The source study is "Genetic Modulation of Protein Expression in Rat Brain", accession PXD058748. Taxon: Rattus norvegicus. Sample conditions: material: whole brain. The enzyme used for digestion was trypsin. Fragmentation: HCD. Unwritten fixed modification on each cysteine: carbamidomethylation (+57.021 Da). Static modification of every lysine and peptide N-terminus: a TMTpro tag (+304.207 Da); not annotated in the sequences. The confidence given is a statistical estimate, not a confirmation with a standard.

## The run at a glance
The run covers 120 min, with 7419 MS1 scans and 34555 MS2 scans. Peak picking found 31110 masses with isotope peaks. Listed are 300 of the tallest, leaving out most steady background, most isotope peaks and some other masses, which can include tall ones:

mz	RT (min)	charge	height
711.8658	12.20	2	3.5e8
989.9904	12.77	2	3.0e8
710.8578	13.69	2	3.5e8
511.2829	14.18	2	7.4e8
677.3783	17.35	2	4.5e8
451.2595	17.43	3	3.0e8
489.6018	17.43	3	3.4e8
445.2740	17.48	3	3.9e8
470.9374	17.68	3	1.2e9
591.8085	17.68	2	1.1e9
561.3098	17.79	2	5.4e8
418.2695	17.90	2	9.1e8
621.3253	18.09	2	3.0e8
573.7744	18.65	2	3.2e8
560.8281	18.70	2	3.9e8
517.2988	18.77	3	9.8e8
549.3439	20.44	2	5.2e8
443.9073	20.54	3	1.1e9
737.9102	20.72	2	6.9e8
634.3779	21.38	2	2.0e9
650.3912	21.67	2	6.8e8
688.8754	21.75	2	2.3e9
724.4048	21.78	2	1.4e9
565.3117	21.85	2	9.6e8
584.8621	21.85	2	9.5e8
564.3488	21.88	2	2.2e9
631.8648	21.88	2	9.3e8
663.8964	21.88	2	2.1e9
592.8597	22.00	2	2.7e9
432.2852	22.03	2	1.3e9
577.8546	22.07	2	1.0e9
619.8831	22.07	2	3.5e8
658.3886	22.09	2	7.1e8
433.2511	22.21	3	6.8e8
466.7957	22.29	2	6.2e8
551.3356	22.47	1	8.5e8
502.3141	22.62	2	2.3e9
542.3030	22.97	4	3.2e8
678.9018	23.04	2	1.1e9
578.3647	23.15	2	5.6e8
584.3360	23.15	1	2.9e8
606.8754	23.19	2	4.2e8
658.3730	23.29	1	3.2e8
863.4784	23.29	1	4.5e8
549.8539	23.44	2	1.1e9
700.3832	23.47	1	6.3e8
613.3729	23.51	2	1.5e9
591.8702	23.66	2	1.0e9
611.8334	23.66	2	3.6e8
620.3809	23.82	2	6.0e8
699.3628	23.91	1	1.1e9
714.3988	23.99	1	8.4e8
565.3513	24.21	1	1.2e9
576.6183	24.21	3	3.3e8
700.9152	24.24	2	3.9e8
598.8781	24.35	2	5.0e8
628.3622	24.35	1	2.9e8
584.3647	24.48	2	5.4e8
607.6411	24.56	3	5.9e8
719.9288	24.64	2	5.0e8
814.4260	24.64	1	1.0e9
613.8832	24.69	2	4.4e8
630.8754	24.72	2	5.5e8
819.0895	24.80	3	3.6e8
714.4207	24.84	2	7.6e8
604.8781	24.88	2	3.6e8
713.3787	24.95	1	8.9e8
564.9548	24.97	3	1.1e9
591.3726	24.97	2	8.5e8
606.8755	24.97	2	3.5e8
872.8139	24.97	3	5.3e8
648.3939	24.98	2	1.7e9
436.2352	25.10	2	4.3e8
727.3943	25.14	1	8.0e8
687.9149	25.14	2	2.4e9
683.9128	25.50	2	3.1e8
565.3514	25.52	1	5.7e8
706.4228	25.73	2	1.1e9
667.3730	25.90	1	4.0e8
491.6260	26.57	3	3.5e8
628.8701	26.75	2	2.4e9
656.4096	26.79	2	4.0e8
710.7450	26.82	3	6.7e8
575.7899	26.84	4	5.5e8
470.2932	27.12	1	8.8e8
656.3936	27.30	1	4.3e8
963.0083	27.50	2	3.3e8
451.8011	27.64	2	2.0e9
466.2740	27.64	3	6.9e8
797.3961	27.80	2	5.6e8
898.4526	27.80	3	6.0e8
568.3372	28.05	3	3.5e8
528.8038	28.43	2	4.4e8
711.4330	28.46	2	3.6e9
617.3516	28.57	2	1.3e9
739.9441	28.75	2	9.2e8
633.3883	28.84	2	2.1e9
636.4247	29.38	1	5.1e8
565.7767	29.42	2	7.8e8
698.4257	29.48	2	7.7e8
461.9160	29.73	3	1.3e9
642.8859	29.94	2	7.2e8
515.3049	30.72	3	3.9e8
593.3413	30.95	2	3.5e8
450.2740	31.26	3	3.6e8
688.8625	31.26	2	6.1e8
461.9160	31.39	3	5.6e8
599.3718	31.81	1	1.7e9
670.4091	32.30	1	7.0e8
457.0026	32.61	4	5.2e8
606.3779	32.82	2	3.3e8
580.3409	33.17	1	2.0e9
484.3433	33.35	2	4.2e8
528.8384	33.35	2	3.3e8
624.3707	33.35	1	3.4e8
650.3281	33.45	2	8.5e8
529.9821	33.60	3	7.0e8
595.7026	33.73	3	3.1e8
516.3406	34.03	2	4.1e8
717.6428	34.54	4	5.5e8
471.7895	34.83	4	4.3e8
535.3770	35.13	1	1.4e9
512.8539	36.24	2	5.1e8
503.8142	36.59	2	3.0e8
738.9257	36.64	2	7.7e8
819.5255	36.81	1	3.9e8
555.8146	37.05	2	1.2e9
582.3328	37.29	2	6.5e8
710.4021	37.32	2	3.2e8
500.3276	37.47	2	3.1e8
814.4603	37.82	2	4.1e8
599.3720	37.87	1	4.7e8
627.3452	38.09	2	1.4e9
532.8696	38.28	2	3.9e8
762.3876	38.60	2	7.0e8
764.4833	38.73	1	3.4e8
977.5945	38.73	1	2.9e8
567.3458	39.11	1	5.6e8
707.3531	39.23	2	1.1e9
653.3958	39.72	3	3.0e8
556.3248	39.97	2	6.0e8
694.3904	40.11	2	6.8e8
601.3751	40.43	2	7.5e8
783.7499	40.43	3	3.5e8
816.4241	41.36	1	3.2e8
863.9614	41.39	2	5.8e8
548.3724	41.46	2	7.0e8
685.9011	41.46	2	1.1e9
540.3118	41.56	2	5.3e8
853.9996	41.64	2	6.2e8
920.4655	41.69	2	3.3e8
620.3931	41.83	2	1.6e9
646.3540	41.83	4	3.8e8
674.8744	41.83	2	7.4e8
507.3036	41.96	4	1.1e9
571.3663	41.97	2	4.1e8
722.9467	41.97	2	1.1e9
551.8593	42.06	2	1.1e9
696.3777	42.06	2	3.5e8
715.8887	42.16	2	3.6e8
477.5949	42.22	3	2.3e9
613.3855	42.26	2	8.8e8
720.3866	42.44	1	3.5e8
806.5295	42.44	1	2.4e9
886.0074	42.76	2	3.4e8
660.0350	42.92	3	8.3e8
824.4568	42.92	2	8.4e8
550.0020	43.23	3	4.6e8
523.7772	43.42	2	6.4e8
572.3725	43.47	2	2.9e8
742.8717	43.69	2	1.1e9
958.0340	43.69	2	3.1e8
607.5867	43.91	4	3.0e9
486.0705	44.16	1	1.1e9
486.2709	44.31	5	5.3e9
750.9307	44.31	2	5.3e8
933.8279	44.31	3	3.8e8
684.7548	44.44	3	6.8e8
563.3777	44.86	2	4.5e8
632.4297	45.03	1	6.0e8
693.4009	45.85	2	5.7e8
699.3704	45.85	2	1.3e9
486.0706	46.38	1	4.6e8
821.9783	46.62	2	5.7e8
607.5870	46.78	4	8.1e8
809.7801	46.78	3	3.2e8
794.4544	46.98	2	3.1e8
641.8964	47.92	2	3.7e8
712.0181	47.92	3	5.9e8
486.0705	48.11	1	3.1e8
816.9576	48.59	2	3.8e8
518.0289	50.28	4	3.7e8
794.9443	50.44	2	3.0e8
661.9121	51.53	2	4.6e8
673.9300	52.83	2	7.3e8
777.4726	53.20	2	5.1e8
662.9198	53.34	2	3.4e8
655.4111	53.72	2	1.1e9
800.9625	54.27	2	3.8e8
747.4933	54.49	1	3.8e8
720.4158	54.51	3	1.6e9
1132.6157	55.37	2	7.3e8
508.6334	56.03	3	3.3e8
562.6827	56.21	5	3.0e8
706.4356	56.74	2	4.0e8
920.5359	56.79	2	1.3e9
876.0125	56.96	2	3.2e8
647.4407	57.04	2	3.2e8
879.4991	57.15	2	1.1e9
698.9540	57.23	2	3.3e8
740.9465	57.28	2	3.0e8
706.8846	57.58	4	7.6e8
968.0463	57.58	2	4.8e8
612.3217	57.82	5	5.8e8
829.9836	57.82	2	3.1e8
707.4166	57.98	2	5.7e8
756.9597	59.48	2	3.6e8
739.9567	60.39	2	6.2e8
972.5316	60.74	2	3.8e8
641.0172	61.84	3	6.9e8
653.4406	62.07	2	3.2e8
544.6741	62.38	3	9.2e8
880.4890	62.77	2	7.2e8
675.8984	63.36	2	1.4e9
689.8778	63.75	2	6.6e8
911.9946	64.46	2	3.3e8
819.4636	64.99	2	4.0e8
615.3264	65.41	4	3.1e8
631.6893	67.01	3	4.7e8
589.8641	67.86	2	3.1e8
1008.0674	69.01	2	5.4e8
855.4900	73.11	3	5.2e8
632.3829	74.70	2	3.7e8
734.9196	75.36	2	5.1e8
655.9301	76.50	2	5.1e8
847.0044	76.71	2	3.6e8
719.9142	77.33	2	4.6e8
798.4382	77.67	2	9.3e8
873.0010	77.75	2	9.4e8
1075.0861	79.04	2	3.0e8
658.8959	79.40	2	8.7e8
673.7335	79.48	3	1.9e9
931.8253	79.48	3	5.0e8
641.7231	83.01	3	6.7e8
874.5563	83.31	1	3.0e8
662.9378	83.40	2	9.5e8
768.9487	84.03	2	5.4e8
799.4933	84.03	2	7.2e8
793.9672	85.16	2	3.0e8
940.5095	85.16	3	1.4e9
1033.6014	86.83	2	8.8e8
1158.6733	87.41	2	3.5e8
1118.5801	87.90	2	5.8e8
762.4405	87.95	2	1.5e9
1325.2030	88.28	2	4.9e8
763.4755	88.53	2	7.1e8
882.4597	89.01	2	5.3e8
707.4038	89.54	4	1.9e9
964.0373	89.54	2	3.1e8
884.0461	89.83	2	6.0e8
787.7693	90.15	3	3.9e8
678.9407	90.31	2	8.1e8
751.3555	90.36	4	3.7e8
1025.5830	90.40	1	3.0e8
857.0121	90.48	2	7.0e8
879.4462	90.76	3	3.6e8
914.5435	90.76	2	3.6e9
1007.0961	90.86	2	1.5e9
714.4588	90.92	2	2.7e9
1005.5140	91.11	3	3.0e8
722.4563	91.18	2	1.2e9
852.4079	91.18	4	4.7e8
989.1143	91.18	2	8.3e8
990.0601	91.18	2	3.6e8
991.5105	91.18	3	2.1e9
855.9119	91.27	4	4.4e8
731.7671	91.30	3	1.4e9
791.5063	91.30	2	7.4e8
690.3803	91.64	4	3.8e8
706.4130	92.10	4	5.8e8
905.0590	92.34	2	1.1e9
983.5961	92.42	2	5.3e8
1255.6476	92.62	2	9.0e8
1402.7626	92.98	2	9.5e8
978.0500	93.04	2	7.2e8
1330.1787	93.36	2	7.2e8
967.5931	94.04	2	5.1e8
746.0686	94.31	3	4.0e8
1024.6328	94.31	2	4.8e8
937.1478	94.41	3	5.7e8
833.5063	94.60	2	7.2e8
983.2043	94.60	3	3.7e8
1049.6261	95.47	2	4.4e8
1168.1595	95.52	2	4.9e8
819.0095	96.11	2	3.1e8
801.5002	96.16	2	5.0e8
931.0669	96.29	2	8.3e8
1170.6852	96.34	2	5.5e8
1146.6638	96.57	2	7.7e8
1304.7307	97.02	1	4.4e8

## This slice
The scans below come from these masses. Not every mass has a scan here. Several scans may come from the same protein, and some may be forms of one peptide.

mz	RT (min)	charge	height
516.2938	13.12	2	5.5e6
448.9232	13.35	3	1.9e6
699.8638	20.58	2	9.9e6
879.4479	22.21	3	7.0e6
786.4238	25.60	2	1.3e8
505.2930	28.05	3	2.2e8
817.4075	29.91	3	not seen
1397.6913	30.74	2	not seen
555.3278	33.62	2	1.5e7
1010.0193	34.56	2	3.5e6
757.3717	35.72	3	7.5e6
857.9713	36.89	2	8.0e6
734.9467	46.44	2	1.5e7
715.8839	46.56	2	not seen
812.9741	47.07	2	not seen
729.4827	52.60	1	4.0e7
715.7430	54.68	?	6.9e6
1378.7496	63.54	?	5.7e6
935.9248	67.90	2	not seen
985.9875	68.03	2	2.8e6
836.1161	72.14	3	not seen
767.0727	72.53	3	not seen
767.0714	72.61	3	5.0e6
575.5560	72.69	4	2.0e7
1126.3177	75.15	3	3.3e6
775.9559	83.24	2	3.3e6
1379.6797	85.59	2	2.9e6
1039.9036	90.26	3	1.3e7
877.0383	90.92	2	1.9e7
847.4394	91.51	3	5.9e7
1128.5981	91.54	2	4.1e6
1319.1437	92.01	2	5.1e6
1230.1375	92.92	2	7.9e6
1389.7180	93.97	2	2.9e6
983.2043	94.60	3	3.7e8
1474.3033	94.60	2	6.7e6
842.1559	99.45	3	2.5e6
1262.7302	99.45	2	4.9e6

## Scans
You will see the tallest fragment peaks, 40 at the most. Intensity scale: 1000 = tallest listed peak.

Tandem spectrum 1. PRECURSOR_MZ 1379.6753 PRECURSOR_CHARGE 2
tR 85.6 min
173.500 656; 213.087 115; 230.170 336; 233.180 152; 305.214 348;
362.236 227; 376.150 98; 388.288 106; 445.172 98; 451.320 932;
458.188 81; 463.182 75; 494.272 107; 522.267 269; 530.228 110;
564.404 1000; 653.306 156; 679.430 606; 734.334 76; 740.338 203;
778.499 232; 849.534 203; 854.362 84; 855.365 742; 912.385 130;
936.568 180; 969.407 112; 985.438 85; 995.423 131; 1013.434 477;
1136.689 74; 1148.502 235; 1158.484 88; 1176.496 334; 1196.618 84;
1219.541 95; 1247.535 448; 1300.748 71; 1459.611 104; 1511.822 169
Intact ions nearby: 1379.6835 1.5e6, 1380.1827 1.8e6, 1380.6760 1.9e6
Annotated peaks:
ion	m/z
y1	451.32
y2	564.40
y3	679.43
y4	778.50
y5	849.53
y6	936.57
y8	1136.69
y11	1511.82
b1	362.24
b2	522.27
b3	653.31
b4	740.34
b5	855.37
b6	912.39
b7	1013.43
b8	1176.50
b9	1247.54
b11	1459.61
b7-H2O	995.42
b8-H2O	1158.48
a2	494.27
a7	985.44
a8	1148.50
a9	1219.54
int(PD)	213.09
int(PDY)	376.15
int(PDYS)	463.18
tag ion	305.21
Call: GCMSDGTYAPDYSLSAVDLK [0.99]
Protein: Phosphodiesterase (Pde1a, A0A8I5Y792)

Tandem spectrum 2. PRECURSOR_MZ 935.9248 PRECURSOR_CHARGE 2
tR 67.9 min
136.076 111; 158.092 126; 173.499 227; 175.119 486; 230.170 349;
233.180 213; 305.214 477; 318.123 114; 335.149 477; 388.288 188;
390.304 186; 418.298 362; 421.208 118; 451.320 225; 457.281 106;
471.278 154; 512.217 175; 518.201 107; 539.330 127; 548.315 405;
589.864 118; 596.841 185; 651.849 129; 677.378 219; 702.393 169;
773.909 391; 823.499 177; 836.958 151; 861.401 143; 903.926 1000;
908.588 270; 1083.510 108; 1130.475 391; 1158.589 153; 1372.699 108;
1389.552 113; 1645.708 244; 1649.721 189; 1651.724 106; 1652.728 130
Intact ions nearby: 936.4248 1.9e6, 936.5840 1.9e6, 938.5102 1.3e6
Annotated peaks:
ion	m/z
y1	175.12
y2	335.15
b1	418.30
b4	677.38
y1-NH3	158.09
y2-NH3	318.12
y8-CH4SO	1130.48
y11-CH4SO	1389.55
b7-CH4SO	1083.51
a1	390.30
p-CH4SO++	903.93
imm Y	136.08
tag ion	305.21
Call: LGSDCM[Oxidation]YFLECR [0.90]
Protein: E3 ubiquitin-protein ligase RNF14 (Rnf14, A6J3G1)

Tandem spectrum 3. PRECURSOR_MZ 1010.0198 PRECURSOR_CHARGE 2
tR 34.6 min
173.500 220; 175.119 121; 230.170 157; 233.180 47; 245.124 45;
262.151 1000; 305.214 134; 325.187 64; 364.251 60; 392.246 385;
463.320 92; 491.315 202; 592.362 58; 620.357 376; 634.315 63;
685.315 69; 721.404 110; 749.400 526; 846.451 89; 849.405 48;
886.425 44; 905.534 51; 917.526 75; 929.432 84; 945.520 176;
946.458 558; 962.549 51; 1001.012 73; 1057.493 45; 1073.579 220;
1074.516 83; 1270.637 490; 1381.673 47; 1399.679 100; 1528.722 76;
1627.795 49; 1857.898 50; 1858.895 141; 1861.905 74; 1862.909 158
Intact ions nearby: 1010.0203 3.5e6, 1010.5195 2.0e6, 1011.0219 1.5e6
Annotated peaks:
ion	m/z
y1	175.12
y2	262.15
y6	634.32
y9	849.41
y10	946.46
y11	1074.52
y13	1270.64
y14	1399.68
y15	1528.72
y16	1627.80
b1	392.25
b2	491.32
b3	620.36
b4	749.40
b5	846.45
b6	945.52
b7	1073.58
y2-NH3	245.12
y10-NH3	929.43
y11-NH3	1057.49
y14-H2O	1381.67
a1	364.25
a2	463.32
a3	592.36
a4	721.40
a6	917.53
p-H2O++	1001.01
int(PVQ)	325.19
tag ion	305.21
Call: SVEEPVQPGGTGLSDSR [0.99]
Protein: Kinesin light chain (Klc2, A0A8I5Y868)

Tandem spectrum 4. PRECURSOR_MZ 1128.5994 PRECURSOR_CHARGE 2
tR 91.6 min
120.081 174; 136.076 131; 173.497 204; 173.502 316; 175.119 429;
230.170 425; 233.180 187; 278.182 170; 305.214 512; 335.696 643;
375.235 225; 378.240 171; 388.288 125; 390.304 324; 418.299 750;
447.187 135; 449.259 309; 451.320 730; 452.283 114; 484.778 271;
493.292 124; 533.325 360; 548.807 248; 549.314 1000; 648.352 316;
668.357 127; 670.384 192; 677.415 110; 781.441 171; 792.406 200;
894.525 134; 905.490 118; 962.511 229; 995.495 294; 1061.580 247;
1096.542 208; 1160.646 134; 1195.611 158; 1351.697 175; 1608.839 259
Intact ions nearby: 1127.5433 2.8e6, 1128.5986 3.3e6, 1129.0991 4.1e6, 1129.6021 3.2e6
Annotated peaks:
ion	m/z
y1	175.12
y4	549.31
y8	995.50
y9	1096.54
y10	1195.61
y12	1351.70
y15	1608.84
b1	418.30
b2	533.33
b3	648.35
b5	792.41
b6	905.49
b7	962.51
b8	1061.58
b9	1160.65
a1	390.30
int(PYAD)	447.19
imm F	120.08
imm Y	136.08
tag ion	305.21
Call: LDDGSIGVVTPYADQVFR [0.99]
Protein: Helicase with zinc finger (Helz, A0A8I6AMR5)

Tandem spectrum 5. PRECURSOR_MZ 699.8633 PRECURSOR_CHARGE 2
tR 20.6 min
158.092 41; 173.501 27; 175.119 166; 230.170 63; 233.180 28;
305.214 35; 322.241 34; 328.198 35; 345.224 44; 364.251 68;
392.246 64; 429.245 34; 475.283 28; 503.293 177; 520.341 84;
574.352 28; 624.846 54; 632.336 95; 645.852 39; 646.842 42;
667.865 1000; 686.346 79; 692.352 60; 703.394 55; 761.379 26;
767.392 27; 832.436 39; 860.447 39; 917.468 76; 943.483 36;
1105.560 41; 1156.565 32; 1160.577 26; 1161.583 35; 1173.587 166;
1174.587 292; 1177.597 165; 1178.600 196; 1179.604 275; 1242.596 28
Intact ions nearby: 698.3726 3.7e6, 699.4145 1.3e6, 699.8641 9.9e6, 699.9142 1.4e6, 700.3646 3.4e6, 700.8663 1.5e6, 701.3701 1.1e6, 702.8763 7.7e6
Annotated peaks:
ion	m/z
y1	175.12
y3	345.22
y5	503.29
y6	632.34
y7	761.38
y8	860.45
b1	392.25
b4	767.39
y1-NH3	158.09
y3-NH3	328.20
y4-NH3	429.25
y9-CH4SO	943.48
b2-CH4SO	475.28
b3-CH4SO	574.35
b4-CH4SO	703.39
b5-CH4SO	832.44
a1	364.25
p-CH4SO++	667.87
tag ion	305.21
Call: SM[Oxidation]VEEGTGLR [0.99]
Protein: Plectin (Plec, P30427)

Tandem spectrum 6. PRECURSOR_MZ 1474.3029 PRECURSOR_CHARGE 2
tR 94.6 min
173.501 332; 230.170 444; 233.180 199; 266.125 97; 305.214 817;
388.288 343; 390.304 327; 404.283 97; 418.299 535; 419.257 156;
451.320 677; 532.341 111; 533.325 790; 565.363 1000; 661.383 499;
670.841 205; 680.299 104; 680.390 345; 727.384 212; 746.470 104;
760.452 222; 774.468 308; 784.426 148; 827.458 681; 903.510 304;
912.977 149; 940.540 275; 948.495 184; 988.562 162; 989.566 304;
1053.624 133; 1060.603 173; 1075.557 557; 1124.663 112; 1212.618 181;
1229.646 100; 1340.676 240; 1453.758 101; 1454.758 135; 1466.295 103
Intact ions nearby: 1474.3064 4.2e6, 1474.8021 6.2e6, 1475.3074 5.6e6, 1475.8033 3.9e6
Annotated peaks:
ion	m/z
y1	451.32
y2	565.36
y3	680.39
y4	827.46
y5	940.54
y6	1053.62
y7	1124.66
b1	418.30
b2	533.33
b3	661.38
b4	774.47
b5	903.51
b7	1075.56
b8	1212.62
b9	1340.68
b10	1453.76
b10++	727.38
a1	390.30
a4	746.47
int(HQ)	266.13
tag ion	305.21
b10 iso1	1454.76
Call: IDQLEGDHQLIQEALIFDNK [0.99]
Protein: Alpha-actinin-1 (Actn1, Q9Z1P2)

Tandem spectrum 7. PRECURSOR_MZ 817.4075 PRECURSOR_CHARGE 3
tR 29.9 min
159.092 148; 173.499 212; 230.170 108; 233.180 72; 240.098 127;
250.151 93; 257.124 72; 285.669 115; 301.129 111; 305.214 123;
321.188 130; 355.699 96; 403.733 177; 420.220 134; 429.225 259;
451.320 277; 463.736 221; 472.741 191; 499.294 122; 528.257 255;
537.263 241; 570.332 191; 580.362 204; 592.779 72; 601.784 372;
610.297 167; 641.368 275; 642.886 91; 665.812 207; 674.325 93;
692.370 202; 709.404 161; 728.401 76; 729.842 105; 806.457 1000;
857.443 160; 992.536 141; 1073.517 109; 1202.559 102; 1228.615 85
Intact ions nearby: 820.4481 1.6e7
Annotated peaks:
ion	m/z
y1	451.32
y2	580.36
y3	709.40
y4	806.46
y4++	403.73
y5	992.54
b2	499.29
b2++	250.15
b3	570.33
b3++	285.67
b4	641.37
b4++	321.19
b5	728.40
b6	857.44
b6++	429.23
b7++	472.74
b8	1073.52
b8++	537.26
b9	1202.56
b9++	601.78
b10++	665.81
b11++	729.84
b5-H2O++	355.70
b6-H2O++	420.22
b7-H2O++	463.74
b8-H2O++	528.26
b9-H2O++	592.78
int(QQ)	257.12
imm W	159.09
tag ion	305.21
Call: GHAASESEEQQWPEEK [0.99]
Protein: Sister chromatid cohesion protein PDS5 homolog B (Pds5b, Q6TRW4)

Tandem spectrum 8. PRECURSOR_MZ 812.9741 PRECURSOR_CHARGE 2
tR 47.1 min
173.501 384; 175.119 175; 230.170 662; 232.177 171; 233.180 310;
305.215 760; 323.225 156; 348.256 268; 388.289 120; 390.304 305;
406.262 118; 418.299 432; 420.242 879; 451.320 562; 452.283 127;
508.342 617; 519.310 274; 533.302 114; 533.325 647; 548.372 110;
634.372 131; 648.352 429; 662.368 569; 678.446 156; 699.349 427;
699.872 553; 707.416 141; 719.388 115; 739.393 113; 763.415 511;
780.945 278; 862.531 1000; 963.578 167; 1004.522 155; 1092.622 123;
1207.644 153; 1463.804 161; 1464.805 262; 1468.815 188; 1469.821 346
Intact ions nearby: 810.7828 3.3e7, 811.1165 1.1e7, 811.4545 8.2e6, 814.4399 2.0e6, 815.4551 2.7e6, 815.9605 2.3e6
Annotated peaks:
ion	m/z
y1	451.32
y2	508.34
y4	678.45
y6	862.53
y7	963.58
y8	1092.62
y9	1207.64
b1	418.30
b2	533.33
b3	662.37
b4	763.42
b7	1004.52
a1	390.30
a3	634.37
tag ion	305.22
Call: LDETPSGIGK [0.99]
Protein: Chromobox 8 (Cbx8, A6HL67)

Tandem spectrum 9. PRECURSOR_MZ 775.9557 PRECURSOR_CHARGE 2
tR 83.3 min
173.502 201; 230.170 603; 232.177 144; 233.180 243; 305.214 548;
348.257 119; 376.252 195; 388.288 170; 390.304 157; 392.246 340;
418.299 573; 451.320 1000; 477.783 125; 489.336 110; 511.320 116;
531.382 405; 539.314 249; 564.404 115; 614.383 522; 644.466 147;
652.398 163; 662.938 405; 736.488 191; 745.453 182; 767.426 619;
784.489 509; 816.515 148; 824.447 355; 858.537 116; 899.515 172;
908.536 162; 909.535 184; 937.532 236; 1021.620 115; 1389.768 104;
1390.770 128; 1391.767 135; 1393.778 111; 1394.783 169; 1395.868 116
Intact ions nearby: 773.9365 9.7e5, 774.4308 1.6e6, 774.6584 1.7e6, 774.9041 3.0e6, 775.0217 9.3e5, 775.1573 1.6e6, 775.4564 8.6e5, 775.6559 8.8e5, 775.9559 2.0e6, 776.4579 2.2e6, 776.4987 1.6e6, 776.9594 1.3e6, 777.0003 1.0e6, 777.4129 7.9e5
Annotated peaks:
ion	m/z
y1	451.32
y2	614.38
y4	784.49
y5	899.52
b1	392.25
b2	539.31
b3	652.40
b4	767.43
b5	824.45
b6	937.53
a2	511.32
a6	909.54
tag ion	305.21
Call: SFLDGIYK [0.99]
Protein: Myotubularin-related protein 12 (Mtmr12, Q5FVM6)

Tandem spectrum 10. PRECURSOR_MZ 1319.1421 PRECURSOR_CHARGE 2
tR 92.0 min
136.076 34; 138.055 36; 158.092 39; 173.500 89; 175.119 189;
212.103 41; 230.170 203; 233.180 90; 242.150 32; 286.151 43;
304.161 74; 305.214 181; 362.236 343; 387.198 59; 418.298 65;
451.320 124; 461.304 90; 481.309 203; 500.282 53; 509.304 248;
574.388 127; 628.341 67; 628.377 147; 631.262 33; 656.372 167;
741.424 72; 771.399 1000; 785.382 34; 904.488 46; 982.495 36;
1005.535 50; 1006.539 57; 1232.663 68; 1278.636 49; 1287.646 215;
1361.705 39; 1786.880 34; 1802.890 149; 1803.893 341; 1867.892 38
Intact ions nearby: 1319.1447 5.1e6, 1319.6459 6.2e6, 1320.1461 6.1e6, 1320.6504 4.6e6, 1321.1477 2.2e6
Annotated peaks:
ion	m/z
y1	175.12
y2	304.16
b1	362.24
b2	509.30
b3	656.37
b4	771.40
b6	982.50
y1-NH3	158.09
y2-H2O	286.15
y3-CH4SO	387.20
y4-CH4SO	500.28
y5-CH4SO	628.34
y6-CH4SO	741.42
y7-CH4SO	904.49
y8-CH4SO	1005.54
y10-CH4SO	1232.66
y11-CH4SO	1361.71
y15-CH4SO	1802.89
a2	481.31
a3	628.38
int(PN)	212.10
int(LQ)	242.15
imm Y	136.08
tag ion	305.21
y8-CH4SO iso1	1006.54
Call: GFFDPNTEENLTYLQLM[Oxidation]ER [0.90]
Protein: Plectin (Plec, P30427)

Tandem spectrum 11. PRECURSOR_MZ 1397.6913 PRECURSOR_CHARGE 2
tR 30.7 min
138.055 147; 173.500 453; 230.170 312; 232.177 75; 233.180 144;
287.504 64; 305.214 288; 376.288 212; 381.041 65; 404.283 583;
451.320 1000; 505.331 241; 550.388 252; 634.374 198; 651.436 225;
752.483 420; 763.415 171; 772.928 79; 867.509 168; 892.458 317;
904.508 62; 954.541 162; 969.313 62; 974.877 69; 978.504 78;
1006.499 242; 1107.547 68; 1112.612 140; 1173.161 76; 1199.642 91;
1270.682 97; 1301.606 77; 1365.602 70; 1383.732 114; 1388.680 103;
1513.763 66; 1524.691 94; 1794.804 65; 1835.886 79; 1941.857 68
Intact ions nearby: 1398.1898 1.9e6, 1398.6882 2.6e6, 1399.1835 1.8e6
Annotated peaks:
ion	m/z
y1	451.32
y2	550.39
y3	651.44
y4	752.48
y5	867.51
y6	954.54
y8	1112.61
y9	1199.64
y10	1270.68
y13	1513.76
b1	404.28
b2	505.33
b3	634.37
b4	763.42
b5	892.46
b6	1006.50
b7	1107.55
b12	1524.69
a1	376.29
a6	978.50
p-H2O++	1388.68
tag ion	305.21
Call: VTEEENTSSGADASSASDTTVK [0.99]
Protein: E3 SUMO-protein ligase RanBP2 (Ranbp2, A0A8I5YC36)

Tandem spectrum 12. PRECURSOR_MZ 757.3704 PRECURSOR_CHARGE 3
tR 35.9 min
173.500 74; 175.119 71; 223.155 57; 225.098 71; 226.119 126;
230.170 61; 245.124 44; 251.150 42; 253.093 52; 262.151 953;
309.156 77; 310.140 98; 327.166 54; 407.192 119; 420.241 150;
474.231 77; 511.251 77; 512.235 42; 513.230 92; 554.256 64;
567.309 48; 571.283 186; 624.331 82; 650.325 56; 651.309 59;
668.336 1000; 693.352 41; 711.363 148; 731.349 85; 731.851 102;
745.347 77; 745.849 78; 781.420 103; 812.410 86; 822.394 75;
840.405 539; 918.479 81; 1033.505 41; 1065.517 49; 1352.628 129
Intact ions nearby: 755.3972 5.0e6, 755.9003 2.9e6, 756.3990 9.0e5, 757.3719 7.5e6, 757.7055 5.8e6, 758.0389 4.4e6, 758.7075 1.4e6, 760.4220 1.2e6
Annotated peaks:
ion	m/z
y1	175.12
y2	262.15
y4	474.23
y5	571.28
y6	668.34
y7	781.42
y8	918.48
y9	1033.51
b1	420.24
b2	567.31
b3	624.33
b4	711.36
b5	840.41
b7	1065.52
b10	1352.63
b11++	745.35
y2-NH3	245.12
y5-NH3	554.26
y6-H2O	650.33
y6-NH3	651.31
b4-H2O	693.35
b5-H2O	822.39
a5	812.41
int(HL-CO)	223.16
int(DH-CO)	225.10
int(PQ)	226.12
int(HL)	251.15
int(DH)	253.09
int(PQT-H2O)	309.16
int(PPD)	310.14
int(PQT)	327.17
int(PPPD)	407.19
int(PQTAD)	513.23
b11++ iso1	745.85
Call: DFGSEPQTADHLPPPDSR [0.99]
Protein: YLP motif-containing protein 1 (Ylpm1, A0A0G2JYQ3)

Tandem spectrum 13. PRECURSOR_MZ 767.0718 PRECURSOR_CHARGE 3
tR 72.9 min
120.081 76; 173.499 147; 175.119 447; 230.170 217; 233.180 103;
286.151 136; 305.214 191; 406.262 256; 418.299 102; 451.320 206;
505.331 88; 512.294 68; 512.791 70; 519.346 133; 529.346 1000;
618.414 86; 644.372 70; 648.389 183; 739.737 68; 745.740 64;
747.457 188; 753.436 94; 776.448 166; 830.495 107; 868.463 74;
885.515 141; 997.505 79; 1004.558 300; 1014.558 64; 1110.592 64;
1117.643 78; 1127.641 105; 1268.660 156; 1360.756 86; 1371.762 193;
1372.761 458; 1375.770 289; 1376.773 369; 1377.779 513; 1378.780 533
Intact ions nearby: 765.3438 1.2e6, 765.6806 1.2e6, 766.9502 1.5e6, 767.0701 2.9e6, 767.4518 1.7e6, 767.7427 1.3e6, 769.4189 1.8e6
Annotated peaks:
ion	m/z
y1	175.12
y4	512.29
y6	753.44
y7	868.46
y8	997.51
y9	1110.59
y11	1268.66
b1	418.30
b2	505.33
b3	618.41
b4	747.46
b5-CH4SO	830.50
p-CH4SO+++	745.74
tag ion	305.21
Call: ISIEM[Oxidation]HGTLEDQLSHLR [0.99]
Protein: Alpha-actinin-1 (Actn1, Q9Z1P2)

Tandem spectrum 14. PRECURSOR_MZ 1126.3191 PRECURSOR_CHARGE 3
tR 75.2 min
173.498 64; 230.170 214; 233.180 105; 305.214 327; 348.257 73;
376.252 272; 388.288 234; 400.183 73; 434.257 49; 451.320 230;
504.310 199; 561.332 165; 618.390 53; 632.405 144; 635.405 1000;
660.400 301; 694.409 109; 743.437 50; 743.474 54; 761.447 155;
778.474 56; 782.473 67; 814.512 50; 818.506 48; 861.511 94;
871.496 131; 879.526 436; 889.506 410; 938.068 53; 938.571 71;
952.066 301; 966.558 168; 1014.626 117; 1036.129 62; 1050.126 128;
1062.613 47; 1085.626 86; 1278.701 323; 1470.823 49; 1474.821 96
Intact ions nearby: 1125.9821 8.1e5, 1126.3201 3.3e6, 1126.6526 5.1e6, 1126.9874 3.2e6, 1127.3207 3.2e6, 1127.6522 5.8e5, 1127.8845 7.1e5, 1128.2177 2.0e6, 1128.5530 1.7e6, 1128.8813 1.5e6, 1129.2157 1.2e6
Annotated peaks:
ion	m/z
y1	451.32
y3	635.41
y4	782.47
y5	879.53
y6	966.56
y9	1278.70
y11	1474.82
b1	376.25
b2	504.31
b3	561.33
b4	660.40
b5	761.45
b6	889.51
b8	1085.63
b12	1470.82
b13++	952.07
b15++	1050.13
y5-H2O	861.51
b5-H2O	743.44
b6-H2O	871.50
a1	348.26
a4	632.41
int(PSQS)	400.18
int(ANK)	618.39
int(NKPV)	743.47
tag ion	305.21
Call: AQGVTQPVSLANKPVPSQSPFPSK [0.99]
Protein: YLP motif-containing protein 1 (Ylpm1, A0A0G2JYQ3)

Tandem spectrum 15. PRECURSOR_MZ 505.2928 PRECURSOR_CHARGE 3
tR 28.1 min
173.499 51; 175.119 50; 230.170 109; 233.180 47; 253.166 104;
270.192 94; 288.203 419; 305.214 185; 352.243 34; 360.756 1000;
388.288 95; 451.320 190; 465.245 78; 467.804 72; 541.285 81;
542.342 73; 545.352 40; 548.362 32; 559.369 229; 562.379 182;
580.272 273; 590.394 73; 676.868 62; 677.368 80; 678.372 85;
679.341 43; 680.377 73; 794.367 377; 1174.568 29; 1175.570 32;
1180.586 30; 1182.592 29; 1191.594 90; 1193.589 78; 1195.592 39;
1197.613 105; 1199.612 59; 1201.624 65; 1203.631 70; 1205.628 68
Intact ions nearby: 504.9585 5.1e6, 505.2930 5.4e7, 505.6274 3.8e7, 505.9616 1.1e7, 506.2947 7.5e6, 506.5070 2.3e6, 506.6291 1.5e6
Annotated peaks:
ion	m/z
y1	451.32
y3++	360.76
y5++	467.80
b1	465.25
b2	580.27
b3	679.34
b4	794.37
y2-NH3	590.39
y3-NH3++	352.24
int(IR)	270.19
tag ion	305.21
Call: CDVDIRK [0.98]
Protein: Actin, cytoplasmic 2 (Actg1, P63259) (or a close relative)

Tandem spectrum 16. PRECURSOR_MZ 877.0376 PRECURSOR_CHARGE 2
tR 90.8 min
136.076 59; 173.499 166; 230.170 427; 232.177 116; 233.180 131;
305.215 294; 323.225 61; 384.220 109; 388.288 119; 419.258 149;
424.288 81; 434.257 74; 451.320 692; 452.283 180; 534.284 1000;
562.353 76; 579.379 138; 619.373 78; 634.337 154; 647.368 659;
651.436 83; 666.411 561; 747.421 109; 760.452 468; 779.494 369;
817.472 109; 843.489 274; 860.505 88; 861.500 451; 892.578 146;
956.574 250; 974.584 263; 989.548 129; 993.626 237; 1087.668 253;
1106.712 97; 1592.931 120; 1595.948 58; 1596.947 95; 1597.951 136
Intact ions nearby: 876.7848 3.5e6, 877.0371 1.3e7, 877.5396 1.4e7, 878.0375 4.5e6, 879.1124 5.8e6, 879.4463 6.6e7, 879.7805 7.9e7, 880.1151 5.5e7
Annotated peaks:
ion	m/z
y1	451.32
y2	579.38
y3	666.41
y4	779.49
y5	892.58
y6	993.63
y7	1106.71
b1	419.26
b2	534.28
b3	647.37
b4	760.45
b5	861.50
b6	974.58
b7	1087.67
y2-NH3	562.35
b5-H2O	843.49
b6-H2O	956.57
a3	619.37
tag ion	305.22
Call: NDIITIISQK [0.99]
Protein: Small G protein signaling modulator 3 (Sgsm3, Q6P6R7)

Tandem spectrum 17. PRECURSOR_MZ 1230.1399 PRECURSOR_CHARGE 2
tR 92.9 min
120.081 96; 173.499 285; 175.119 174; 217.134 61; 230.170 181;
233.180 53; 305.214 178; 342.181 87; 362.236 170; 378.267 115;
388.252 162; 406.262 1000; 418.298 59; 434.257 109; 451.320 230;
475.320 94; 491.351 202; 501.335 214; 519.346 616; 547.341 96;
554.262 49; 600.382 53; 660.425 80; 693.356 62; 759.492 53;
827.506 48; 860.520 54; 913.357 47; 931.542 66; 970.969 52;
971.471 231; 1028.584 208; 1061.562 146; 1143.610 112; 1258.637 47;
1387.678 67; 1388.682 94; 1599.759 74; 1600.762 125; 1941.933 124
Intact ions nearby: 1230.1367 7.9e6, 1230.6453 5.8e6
Annotated peaks:
ion	m/z
y1	175.12
y5	600.38
y7	827.51
y9	1028.58
y10	1143.61
y11	1258.64
y12	1387.68
y14	1599.76
y17++	970.97
b1	406.26
b2	519.35
b5	860.52
b2-H2O	501.34
a1	378.27
a2	491.35
int(PPF)	342.18
int(PPFPD)	554.26
imm F	120.08
tag ion	305.21
y12 iso1	1388.68
y14 iso1	1600.76
Call: TLPPFPDEDDSNNILAQIR [0.99]
Protein: Junction mediating and regulatory protein, p53 cofactor (Jmy, M0R8J3)

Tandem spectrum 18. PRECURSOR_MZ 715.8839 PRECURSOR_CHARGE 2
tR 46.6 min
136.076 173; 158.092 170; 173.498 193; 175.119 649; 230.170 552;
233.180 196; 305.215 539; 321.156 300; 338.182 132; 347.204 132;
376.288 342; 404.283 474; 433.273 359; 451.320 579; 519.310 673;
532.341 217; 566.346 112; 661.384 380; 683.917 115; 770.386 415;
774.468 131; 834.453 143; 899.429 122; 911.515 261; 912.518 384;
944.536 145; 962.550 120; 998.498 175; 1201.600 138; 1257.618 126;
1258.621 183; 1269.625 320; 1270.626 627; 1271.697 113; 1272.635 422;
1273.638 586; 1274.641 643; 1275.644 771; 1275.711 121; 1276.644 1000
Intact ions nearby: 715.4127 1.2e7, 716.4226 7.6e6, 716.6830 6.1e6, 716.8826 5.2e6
Annotated peaks:
ion	m/z
y1	175.12
y2	338.18
y6	770.39
y7	899.43
y8	998.50
b1	433.27
b2	532.34
b3	661.38
b4	774.47
b6	962.55
y1-NH3	158.09
y2-NH3	321.16
b6-H2O	944.54
imm Y	136.08
tag ion	305.22
Call: QVELSTMYR [0.99]
Protein: Glutamate receptor ionotropic, NMDA 1 (Grin1, P35439)

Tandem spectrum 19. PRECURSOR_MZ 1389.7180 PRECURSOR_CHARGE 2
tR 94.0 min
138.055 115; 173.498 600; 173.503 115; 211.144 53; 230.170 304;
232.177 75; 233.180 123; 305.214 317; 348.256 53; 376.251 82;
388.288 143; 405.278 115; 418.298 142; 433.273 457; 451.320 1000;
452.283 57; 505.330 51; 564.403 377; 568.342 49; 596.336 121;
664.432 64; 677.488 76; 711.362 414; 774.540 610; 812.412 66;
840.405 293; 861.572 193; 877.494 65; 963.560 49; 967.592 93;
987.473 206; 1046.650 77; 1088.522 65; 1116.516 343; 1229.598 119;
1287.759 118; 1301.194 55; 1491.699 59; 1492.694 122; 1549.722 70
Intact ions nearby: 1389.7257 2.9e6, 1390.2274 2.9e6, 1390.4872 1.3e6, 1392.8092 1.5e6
Annotated peaks:
ion	m/z
y1	451.32
y2	564.40
y3	677.49
y4	774.54
y5	861.57
y7	1046.65
y10	1287.76
b1	433.27
b2	596.34
b3	711.36
b4	840.41
b5	987.47
b6	1116.52
b7	1229.60
b9	1491.70
a1	405.28
a2	568.34
a4	812.41
a6	1088.52
int(PL)	211.14
tag ion	305.21
Call: QYDEFEIFDGPSGQSPLLK [0.90]
Protein: CUB and Sushi multiple domains 2 (Csmd2, A0ABK0LJ80)

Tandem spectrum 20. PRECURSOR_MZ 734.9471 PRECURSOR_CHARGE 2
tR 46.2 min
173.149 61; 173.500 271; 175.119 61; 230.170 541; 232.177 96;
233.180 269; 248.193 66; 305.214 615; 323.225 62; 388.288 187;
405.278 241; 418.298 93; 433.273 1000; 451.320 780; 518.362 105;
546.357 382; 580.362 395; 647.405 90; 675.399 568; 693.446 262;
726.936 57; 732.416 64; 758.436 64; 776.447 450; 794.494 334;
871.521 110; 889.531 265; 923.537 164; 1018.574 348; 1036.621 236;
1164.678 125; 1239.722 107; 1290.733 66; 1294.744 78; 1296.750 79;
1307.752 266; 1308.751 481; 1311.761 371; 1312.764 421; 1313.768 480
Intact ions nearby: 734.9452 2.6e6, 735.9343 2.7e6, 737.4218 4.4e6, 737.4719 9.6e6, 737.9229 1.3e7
Annotated peaks:
ion	m/z
y1	451.32
y2	580.36
y3	693.45
y5	923.54
y6	1036.62
b1	433.27
b2	546.36
b3	647.41
b4	776.45
b5	889.53
b6	1018.57
b4-H2O	758.44
b5-H2O	871.52
a1	405.28
a2	518.36
tag ion	305.21
Call: QLTELEK [0.85]
Protein: Homeobox protein Hox-A1 (Hoxa1, O08656)

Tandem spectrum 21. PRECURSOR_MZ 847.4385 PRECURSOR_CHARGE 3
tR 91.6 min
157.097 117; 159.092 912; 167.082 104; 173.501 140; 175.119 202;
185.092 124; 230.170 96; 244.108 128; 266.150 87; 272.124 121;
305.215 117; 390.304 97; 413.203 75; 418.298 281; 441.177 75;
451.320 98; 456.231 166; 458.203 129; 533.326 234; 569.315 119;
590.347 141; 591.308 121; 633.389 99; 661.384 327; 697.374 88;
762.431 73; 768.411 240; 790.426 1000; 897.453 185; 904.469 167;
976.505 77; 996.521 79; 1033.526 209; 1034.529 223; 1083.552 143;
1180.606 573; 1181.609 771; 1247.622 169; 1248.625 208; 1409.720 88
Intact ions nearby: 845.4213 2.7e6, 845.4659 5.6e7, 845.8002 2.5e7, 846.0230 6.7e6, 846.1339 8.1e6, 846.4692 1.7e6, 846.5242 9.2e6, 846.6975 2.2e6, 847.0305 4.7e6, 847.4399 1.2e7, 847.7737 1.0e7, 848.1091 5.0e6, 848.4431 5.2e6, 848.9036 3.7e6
Annotated peaks:
ion	m/z
y1	175.12
y4	456.23
y5	569.32
y6	697.37
y7	768.41
y8	897.45
y9	996.52
y10	1083.55
y11	1180.61
b1	418.30
b2	533.33
b3	590.35
b4	661.38
b5	790.43
b6	976.51
b7	1033.53
b9	1247.62
a1	390.30
a4	633.39
a5	762.43
int(GV)	157.10
int(PS-H2O)	167.08
int(PS)	185.09
int(WG)	244.11
int(GVD)	272.12
int(DLPS)	413.20
int(WGVD)	458.20
imm W	159.09
tag ion	305.22
b7 iso1	1034.53
y11 iso1	1181.61
b9 iso1	1248.63
Call: IDGAEWGVDLPSVEAQLGSHR [0.99]
Protein: Plectin (Plec, P30427)

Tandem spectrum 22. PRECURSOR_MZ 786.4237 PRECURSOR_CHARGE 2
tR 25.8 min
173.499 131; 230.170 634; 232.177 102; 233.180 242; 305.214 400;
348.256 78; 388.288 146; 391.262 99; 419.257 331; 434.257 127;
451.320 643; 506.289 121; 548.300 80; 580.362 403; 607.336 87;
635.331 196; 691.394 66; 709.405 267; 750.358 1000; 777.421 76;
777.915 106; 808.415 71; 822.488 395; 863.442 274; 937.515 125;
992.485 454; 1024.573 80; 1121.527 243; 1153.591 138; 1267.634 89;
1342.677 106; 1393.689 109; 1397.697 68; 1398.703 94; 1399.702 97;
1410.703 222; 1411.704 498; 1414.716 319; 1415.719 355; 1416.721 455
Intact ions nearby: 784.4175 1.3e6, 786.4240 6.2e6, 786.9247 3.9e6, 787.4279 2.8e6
Annotated peaks:
ion	m/z
y1	451.32
y2	580.36
y3	709.41
y4	822.49
y5	937.52
y7	1153.59
b1	419.26
b2	506.29
b3	635.33
b4	750.36
b5	863.44
b6	992.49
b7	1121.53
y3-H2O	691.39
a1	391.26
a3	607.34
p-H2O++	777.42
p-NH3++	777.92
tag ion	305.21
Call: NSEDLEEK [0.99]
Protein: Phosphodiesterase (Pde1a, A0A8I5Y792)

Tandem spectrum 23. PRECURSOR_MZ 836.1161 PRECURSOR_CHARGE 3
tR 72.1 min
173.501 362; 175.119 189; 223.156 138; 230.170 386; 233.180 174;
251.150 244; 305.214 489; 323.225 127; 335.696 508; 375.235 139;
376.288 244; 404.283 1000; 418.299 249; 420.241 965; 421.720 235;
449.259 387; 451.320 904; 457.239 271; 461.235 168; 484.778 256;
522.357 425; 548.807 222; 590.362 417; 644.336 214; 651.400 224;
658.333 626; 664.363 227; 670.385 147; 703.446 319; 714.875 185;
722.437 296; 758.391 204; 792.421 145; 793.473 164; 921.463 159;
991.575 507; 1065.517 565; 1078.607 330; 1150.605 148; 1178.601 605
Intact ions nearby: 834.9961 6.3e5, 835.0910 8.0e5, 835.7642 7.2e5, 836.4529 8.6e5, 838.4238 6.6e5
Annotated peaks:
ion	m/z
y1	451.32
y2	522.36
y3	651.40
y4	722.44
y5	793.47
y7	991.58
y8	1078.61
b1	420.24
b3	664.36
b4	792.42
b5	921.46
b7	1065.52
b8	1178.60
b9++	658.33
b10++	714.88
b11++	758.39
a8	1150.61
int(LH-CO)	223.16
int(LH)	251.15
tag ion	305.21
Call: DPFQESGLHLSPTAAEAK [0.99]
Protein: Na(+)/H(+) exchange regulatory cofactor NHE-RF2 (Nherf2, Q920G2)

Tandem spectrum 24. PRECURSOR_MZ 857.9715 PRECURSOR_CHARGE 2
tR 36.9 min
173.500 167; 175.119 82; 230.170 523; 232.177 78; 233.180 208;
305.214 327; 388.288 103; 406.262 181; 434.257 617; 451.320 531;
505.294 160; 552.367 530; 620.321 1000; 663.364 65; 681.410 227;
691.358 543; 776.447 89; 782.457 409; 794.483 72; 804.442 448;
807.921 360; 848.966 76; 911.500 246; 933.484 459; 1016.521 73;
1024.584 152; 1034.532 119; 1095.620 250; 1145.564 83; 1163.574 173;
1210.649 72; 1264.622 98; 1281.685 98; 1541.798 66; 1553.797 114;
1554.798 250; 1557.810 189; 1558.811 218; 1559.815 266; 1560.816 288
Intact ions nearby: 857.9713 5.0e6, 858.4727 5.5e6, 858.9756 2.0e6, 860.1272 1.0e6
Annotated peaks:
ion	m/z
y1	451.32
y2	552.37
y3	681.41
y4	782.46
y5	911.50
y6	1024.58
y7	1095.62
y8	1210.65
y9	1281.69
b1	434.26
b2	505.29
b3	620.32
b4	691.36
b5	804.44
b6	933.48
b7	1034.53
b8	1163.57
b9	1264.62
b7-H2O	1016.52
b8-H2O	1145.56
a1	406.26
a4	663.36
a5	776.45
p-H2O++	848.97
tag ion	305.21
Call: EADALETETK [0.99]
Protein: Pleckstrin homology-like domain, family B, member 1 (Phldb1, A0ABK0LXJ5)

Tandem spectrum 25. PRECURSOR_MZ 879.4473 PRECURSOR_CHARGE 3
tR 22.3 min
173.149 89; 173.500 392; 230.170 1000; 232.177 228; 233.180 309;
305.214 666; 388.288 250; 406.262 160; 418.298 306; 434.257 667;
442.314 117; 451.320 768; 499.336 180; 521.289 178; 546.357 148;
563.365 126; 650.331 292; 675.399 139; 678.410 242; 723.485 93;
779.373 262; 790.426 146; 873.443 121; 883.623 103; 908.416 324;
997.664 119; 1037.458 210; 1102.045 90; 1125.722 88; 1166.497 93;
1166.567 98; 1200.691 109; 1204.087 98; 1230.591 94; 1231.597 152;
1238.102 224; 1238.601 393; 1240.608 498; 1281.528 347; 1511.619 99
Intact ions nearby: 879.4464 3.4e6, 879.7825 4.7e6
Annotated peaks:
ion	m/z
y1	451.32
y2	883.62
y2++	442.31
y3	997.66
y3++	499.34
y4	1125.72
y4++	563.37
y6++	678.41
y13++	1102.05
b1	434.26
b2	521.29
b3	650.33
b4	779.37
b5	908.42
b6	1037.46
b7	1166.50
b8	1281.53
b10	1511.62
a1	406.26
p-H2O+++	873.44
tag ion	305.21
Call: ESEEEEEDTEQNKK [0.99]
Protein: Nucleolar and coiled-body phosphoprotein 1 (Nolc1, P41777)

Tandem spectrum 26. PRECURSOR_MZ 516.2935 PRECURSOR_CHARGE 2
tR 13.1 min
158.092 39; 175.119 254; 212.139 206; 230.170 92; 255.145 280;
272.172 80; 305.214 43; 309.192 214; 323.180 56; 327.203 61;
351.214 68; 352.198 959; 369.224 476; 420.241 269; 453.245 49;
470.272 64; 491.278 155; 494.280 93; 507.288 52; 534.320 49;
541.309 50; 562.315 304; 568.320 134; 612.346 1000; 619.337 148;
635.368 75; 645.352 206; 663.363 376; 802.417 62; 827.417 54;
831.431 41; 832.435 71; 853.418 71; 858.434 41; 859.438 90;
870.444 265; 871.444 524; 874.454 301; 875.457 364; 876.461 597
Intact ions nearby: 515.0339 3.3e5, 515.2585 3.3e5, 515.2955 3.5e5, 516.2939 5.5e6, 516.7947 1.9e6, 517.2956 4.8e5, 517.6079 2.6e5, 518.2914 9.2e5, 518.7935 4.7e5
Annotated peaks:
ion	m/z
y1	175.12
y2	272.17
y3	369.22
y4	470.27
y5	541.31
y6	612.35
b1	420.24
b2	491.28
b3	562.32
b4	663.36
y1-NH3	158.09
y2-NH3	255.15
y3-H2O	351.21
y3-NH3	352.20
y4-NH3	453.25
b4-H2O	645.35
a3	534.32
a4	635.37
p-H2O++	507.29
tag ion	305.21
Call: DAATPPR [0.99]
Protein: ubiquitinyl hydrolase 1 (Usp35, F1M8S4)

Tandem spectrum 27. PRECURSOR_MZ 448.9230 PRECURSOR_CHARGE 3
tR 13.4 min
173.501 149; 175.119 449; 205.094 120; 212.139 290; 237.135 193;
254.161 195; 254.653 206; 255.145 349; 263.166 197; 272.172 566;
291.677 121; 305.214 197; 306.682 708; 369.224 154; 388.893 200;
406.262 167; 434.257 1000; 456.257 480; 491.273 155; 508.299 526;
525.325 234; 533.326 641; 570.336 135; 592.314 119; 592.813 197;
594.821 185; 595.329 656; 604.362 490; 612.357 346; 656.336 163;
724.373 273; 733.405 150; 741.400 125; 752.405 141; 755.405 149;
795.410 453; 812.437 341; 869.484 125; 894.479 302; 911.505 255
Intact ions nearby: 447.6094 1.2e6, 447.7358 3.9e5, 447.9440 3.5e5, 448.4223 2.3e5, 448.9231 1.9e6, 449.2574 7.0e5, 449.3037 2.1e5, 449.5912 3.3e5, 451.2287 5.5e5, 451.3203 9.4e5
Annotated peaks:
ion	m/z
y1	175.12
y2	272.17
y4	525.33
y4++	263.17
y5	612.36
y5++	306.68
y6	741.40
y7	812.44
y8	911.51
y8++	456.26
b1	434.26
b2	533.33
b3	604.36
b4	733.41
y2-H2O	254.16
y2-NH3	255.15
y4-NH3	508.30
y4-NH3++	254.65
y5-NH3	595.33
y6-NH3	724.37
y7-NH3	795.41
y8-NH3	894.48
a1	406.26
tag ion	305.21
Call: EVAESPRPR [0.99]
Protein: Pleckstrin homology-like domain, family B, member 1 (Phldb1, A0ABK0LXJ5)

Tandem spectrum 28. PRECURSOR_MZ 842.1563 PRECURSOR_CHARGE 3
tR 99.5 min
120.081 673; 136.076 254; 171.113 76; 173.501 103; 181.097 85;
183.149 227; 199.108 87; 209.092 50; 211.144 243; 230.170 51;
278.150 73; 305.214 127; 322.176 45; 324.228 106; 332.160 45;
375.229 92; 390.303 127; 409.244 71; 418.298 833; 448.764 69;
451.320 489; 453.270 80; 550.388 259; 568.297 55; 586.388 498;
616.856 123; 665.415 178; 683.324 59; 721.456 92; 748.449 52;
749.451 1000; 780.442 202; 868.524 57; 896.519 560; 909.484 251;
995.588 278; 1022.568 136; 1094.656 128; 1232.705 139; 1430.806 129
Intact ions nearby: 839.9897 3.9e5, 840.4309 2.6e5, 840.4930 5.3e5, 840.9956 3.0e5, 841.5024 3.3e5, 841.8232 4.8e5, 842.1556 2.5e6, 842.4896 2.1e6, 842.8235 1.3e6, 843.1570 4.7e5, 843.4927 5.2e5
Annotated peaks:
ion	m/z
y1	451.32
y2	550.39
y3	665.42
y4	780.44
y5	909.48
y6	1022.57
y8	1232.71
y8++	616.86
y10	1430.81
b1	418.30
b3	586.39
b4	749.45
b5	896.52
b6	995.59
b7	1094.66
a1	390.30
a4	721.46
a5	868.52
int(PT-CO)	171.11
int(PT-H2O)	181.10
int(PL-CO)	183.15
int(PT)	199.11
int(PL)	211.14
int(PLL)	324.23
int(PAY)	332.16
int(PTPL)	409.24
int(PLLE)	453.27
int(PLLED)	568.30
int(PLLEDD)	683.32
imm F	120.08
imm Y	136.08
tag ion	305.21
Call: LPAYFVVPTPLLEDDVK [0.99]
Protein: Myotubularin-related protein 12 (Mtmr12, Q5FVM6)

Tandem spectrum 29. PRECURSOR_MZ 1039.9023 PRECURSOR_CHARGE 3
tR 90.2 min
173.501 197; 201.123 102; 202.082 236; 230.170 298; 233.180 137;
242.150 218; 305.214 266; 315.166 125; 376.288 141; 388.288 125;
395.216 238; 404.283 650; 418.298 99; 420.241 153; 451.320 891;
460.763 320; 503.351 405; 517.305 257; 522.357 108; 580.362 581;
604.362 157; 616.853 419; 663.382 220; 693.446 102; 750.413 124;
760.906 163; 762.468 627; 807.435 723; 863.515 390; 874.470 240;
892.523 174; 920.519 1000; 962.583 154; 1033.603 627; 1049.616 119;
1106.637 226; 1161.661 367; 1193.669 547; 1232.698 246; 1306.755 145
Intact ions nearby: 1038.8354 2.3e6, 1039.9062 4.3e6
Annotated peaks:
ion	m/z
y1	451.32
y2	580.36
y3	693.45
b1	404.28
b2	503.35
b3	663.38
b4	750.41
b5	807.44
b6	920.52
b7	1033.60
b8	1161.66
b9	1232.70
y4-H2O	762.47
y5-CH4SO	863.52
y6-CH4SO	962.58
y7-CH4SO	1049.62
y8-CH4SO	1106.64
y9-CH4SO	1193.67
y10-CH4SO	1306.76
a1	376.29
a6	892.52
int(IS)	201.12
int(SN)	202.08
int(LQ)	242.15
int(SNL)	315.17
tag ion	305.21
Call: VVCSGLLQASNSNLISGSVM[Oxidation]SIEK [0.90]
Protein: Prenylcysteine oxidase 1 (Pcyox1, Q99ML5)

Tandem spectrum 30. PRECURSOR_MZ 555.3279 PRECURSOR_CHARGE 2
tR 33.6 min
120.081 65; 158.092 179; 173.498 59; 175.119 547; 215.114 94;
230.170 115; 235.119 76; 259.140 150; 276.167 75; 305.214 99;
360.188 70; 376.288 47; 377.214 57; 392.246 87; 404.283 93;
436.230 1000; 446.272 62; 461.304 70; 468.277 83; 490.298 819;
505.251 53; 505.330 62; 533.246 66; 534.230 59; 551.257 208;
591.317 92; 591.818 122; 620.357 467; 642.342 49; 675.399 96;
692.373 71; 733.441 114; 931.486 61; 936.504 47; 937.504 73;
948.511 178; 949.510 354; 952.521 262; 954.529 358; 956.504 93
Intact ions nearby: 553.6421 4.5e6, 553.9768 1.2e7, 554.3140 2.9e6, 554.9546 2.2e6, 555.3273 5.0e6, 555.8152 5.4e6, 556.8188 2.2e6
Annotated peaks:
ion	m/z
y1	175.12
y2	276.17
y3	377.21
y4	490.30
b1	392.25
b2	505.33
b3	620.36
b4	733.44
y1-NH3	158.09
y2-NH3	259.14
y3-NH3	360.19
tag ion	305.21
Call: SLDLTTR [0.99]
Protein: Rho guanine nucleotide exchange factor 11 (Arhgef11, Q9ES67)

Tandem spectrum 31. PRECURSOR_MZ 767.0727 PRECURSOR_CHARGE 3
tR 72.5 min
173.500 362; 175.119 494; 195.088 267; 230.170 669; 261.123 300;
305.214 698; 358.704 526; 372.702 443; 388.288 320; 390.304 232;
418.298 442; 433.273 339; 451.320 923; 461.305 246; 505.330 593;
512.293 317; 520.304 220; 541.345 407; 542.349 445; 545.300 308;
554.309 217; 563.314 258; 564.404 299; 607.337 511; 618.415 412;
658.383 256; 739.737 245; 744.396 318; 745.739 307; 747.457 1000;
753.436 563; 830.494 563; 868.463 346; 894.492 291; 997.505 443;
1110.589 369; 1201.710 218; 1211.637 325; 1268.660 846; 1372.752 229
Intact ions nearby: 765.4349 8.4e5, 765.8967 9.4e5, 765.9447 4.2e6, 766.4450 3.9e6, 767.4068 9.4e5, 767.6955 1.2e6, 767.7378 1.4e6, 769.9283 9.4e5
Same precursor as scan 13 and at about the same time. Recurring here: scan 13's b4, y1, y4, y6, y7, y8, y9 and y11.
Annotated peaks:
ion	m/z
y1	175.12
y4	512.29
y6	753.44
y7	868.46
y8	997.51
y9	1110.59
y10	1211.64
y11	1268.66
b1	418.30
b2	505.33
b3	618.42
b4	747.46
b5	894.49
b5-CH4SO	830.49
a1	390.30
p-CH4SO+++	745.74
int(HG)	195.09
tag ion	305.21
Call: ISIEM[Oxidation]HGTLEDQLSHLR [0.99]
Protein: Alpha-actinin-1 (Actn1, Q9Z1P2)

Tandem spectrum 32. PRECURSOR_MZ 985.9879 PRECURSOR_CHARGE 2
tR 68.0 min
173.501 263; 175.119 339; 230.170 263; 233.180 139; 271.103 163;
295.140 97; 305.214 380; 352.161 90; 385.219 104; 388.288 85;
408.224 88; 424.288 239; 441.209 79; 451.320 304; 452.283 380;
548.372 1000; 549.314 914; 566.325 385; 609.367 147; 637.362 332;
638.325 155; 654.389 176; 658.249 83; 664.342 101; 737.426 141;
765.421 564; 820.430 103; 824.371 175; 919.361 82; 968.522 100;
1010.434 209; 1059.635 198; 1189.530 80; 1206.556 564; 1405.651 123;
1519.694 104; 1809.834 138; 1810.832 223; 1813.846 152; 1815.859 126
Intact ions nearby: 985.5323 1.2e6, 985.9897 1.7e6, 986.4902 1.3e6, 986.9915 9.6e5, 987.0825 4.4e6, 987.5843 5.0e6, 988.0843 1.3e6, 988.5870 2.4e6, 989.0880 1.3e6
Annotated peaks:
ion	m/z
y1	175.12
y4	549.31
y5	664.34
y6	824.37
y8	1010.43
y10	1206.56
y12	1405.65
y13	1519.69
b1	452.28
b2	566.33
b3	637.36
b4	765.42
y3-NH3	385.22
y10-NH3	1189.53
a1	424.29
a3	609.37
a4	737.43
int(PVGECD)	658.25
tag ion	305.21
Call: FNAQPVGECDFNIR [0.99]
Protein: mRNA-capping enzyme (Rngtt, A6IIL7)

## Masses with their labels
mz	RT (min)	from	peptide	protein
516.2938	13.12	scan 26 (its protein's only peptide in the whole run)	DAATPPR	Usp35 (rests on one peptide)
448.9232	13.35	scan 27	EVAESPRPR	Phldb1
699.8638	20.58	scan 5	SM[Oxidation]VEEGTGLR	Plec
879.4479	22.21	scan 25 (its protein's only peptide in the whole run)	ESEEEEEDTEQNKK	Nolc1 (rests on one peptide)
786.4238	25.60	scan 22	NSEDLEEK	Pde1a
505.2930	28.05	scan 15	CDVDIRK	Actg1 (or a close relative)
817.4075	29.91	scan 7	GHAASESEEQQWPEEK	Pds5b
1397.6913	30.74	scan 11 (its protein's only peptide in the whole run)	VTEEENTSSGADASSASDTTVK	Ranbp2 (rests on one peptide)
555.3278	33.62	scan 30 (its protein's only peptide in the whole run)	SLDLTTR	Arhgef11 (rests on one peptide)
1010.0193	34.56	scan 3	SVEEPVQPGGTGLSDSR	Klc2
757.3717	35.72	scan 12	DFGSEPQTADHLPPPDSR	Ylpm1
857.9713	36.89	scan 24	EADALETETK	Phldb1
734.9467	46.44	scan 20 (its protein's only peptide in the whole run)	QLTELEK	Hoxa1 (rests on one peptide)
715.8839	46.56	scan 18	QVELSTMYR	Grin1
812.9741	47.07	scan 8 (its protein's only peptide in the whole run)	LDETPSGIGK	Cbx8 (rests on one peptide)
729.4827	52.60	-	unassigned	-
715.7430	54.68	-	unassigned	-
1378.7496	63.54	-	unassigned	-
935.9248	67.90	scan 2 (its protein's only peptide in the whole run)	LGSDCM[Oxidation]YFLECR	Rnf14 (rests on one peptide)
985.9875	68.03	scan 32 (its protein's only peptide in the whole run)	FNAQPVGECDFNIR	Rngtt (rests on one peptide)
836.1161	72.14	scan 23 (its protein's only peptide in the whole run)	DPFQESGLHLSPTAAEAK	Nherf2 (rests on one peptide)
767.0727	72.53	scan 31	ISIEM[Oxidation]HGTLEDQLSHLR	Actn1
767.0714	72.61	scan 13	ISIEM[Oxidation]HGTLEDQLSHLR	Actn1
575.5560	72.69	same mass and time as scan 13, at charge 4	ISIEM[Oxidation]HGTLEDQLSHLR	Actn1
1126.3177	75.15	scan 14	AQGVTQPVSLANKPVPSQSPFPSK	Ylpm1
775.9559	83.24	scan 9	SFLDGIYK	Mtmr12
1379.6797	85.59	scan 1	GCMSDGTYAPDYSLSAVDLK	Pde1a
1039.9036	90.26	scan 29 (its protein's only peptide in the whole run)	VVCSGLLQASNSNLISGSVM[Oxidation]SIEK	Pcyox1 (rests on one peptide)
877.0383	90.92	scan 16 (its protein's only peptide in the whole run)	NDIITIISQK	Sgsm3 (rests on one peptide)
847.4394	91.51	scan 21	IDGAEWGVDLPSVEAQLGSHR	Plec
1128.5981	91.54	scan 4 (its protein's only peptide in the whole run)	LDDGSIGVVTPYADQVFR	Helz (rests on one peptide)
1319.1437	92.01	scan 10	GFFDPNTEENLTYLQLM[Oxidation]ER	Plec
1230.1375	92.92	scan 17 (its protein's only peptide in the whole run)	TLPPFPDEDDSNNILAQIR	Jmy (rests on one peptide)
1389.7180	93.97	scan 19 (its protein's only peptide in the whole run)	QYDEFEIFDGPSGQSPLLK	Csmd2 (rests on one peptide)
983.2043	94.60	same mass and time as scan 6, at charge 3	IDQLEGDHQLIQEALIFDNK	Actn1
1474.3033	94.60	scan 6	IDQLEGDHQLIQEALIFDNK	Actn1
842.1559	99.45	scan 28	LPAYFVVPTPLLEDDVK	Mtmr12
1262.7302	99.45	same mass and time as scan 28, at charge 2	LPAYFVVPTPLLEDDVK	Mtmr12

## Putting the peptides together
- Scans 1 and 22: 2 peptides of Phosphodiesterase (Pde1a, A0A8I5Y792). These scans cover residues 502-521 and 552-559 of its 565 residues.
- Scans 5, 10 and 21: 3 peptides of Plectin (Plec, P30427). These scans cover residues 679-699, 4229-4247 and 4593-4602 of its 4687 residues.
- Scans 6, 13 and 31: 2 peptides of Alpha-actinin-1 (Actn1, Q9Z1P2). These scans cover residues 656-672 and 685-704 of its 892 residues.
- Scans 9 and 28: 2 peptides of Myotubularin-related protein 12 (Mtmr12, Q5FVM6). These scans cover residues 240-256 and 296-303 of its 748 residues.
- Scans 12 and 14: 2 peptides of YLP motif-containing protein 1 (Ylpm1, A0A0G2JYQ3). These scans cover residues 923-946 and 1458-1475 of its 2131 residues.
- Scans 24 and 27: 2 peptides of Pleckstrin homology-like domain, family B, member 1 (Phldb1, A0ABK0LXJ5). These scans cover residues 601-609 and 913-922 of its 1548 residues.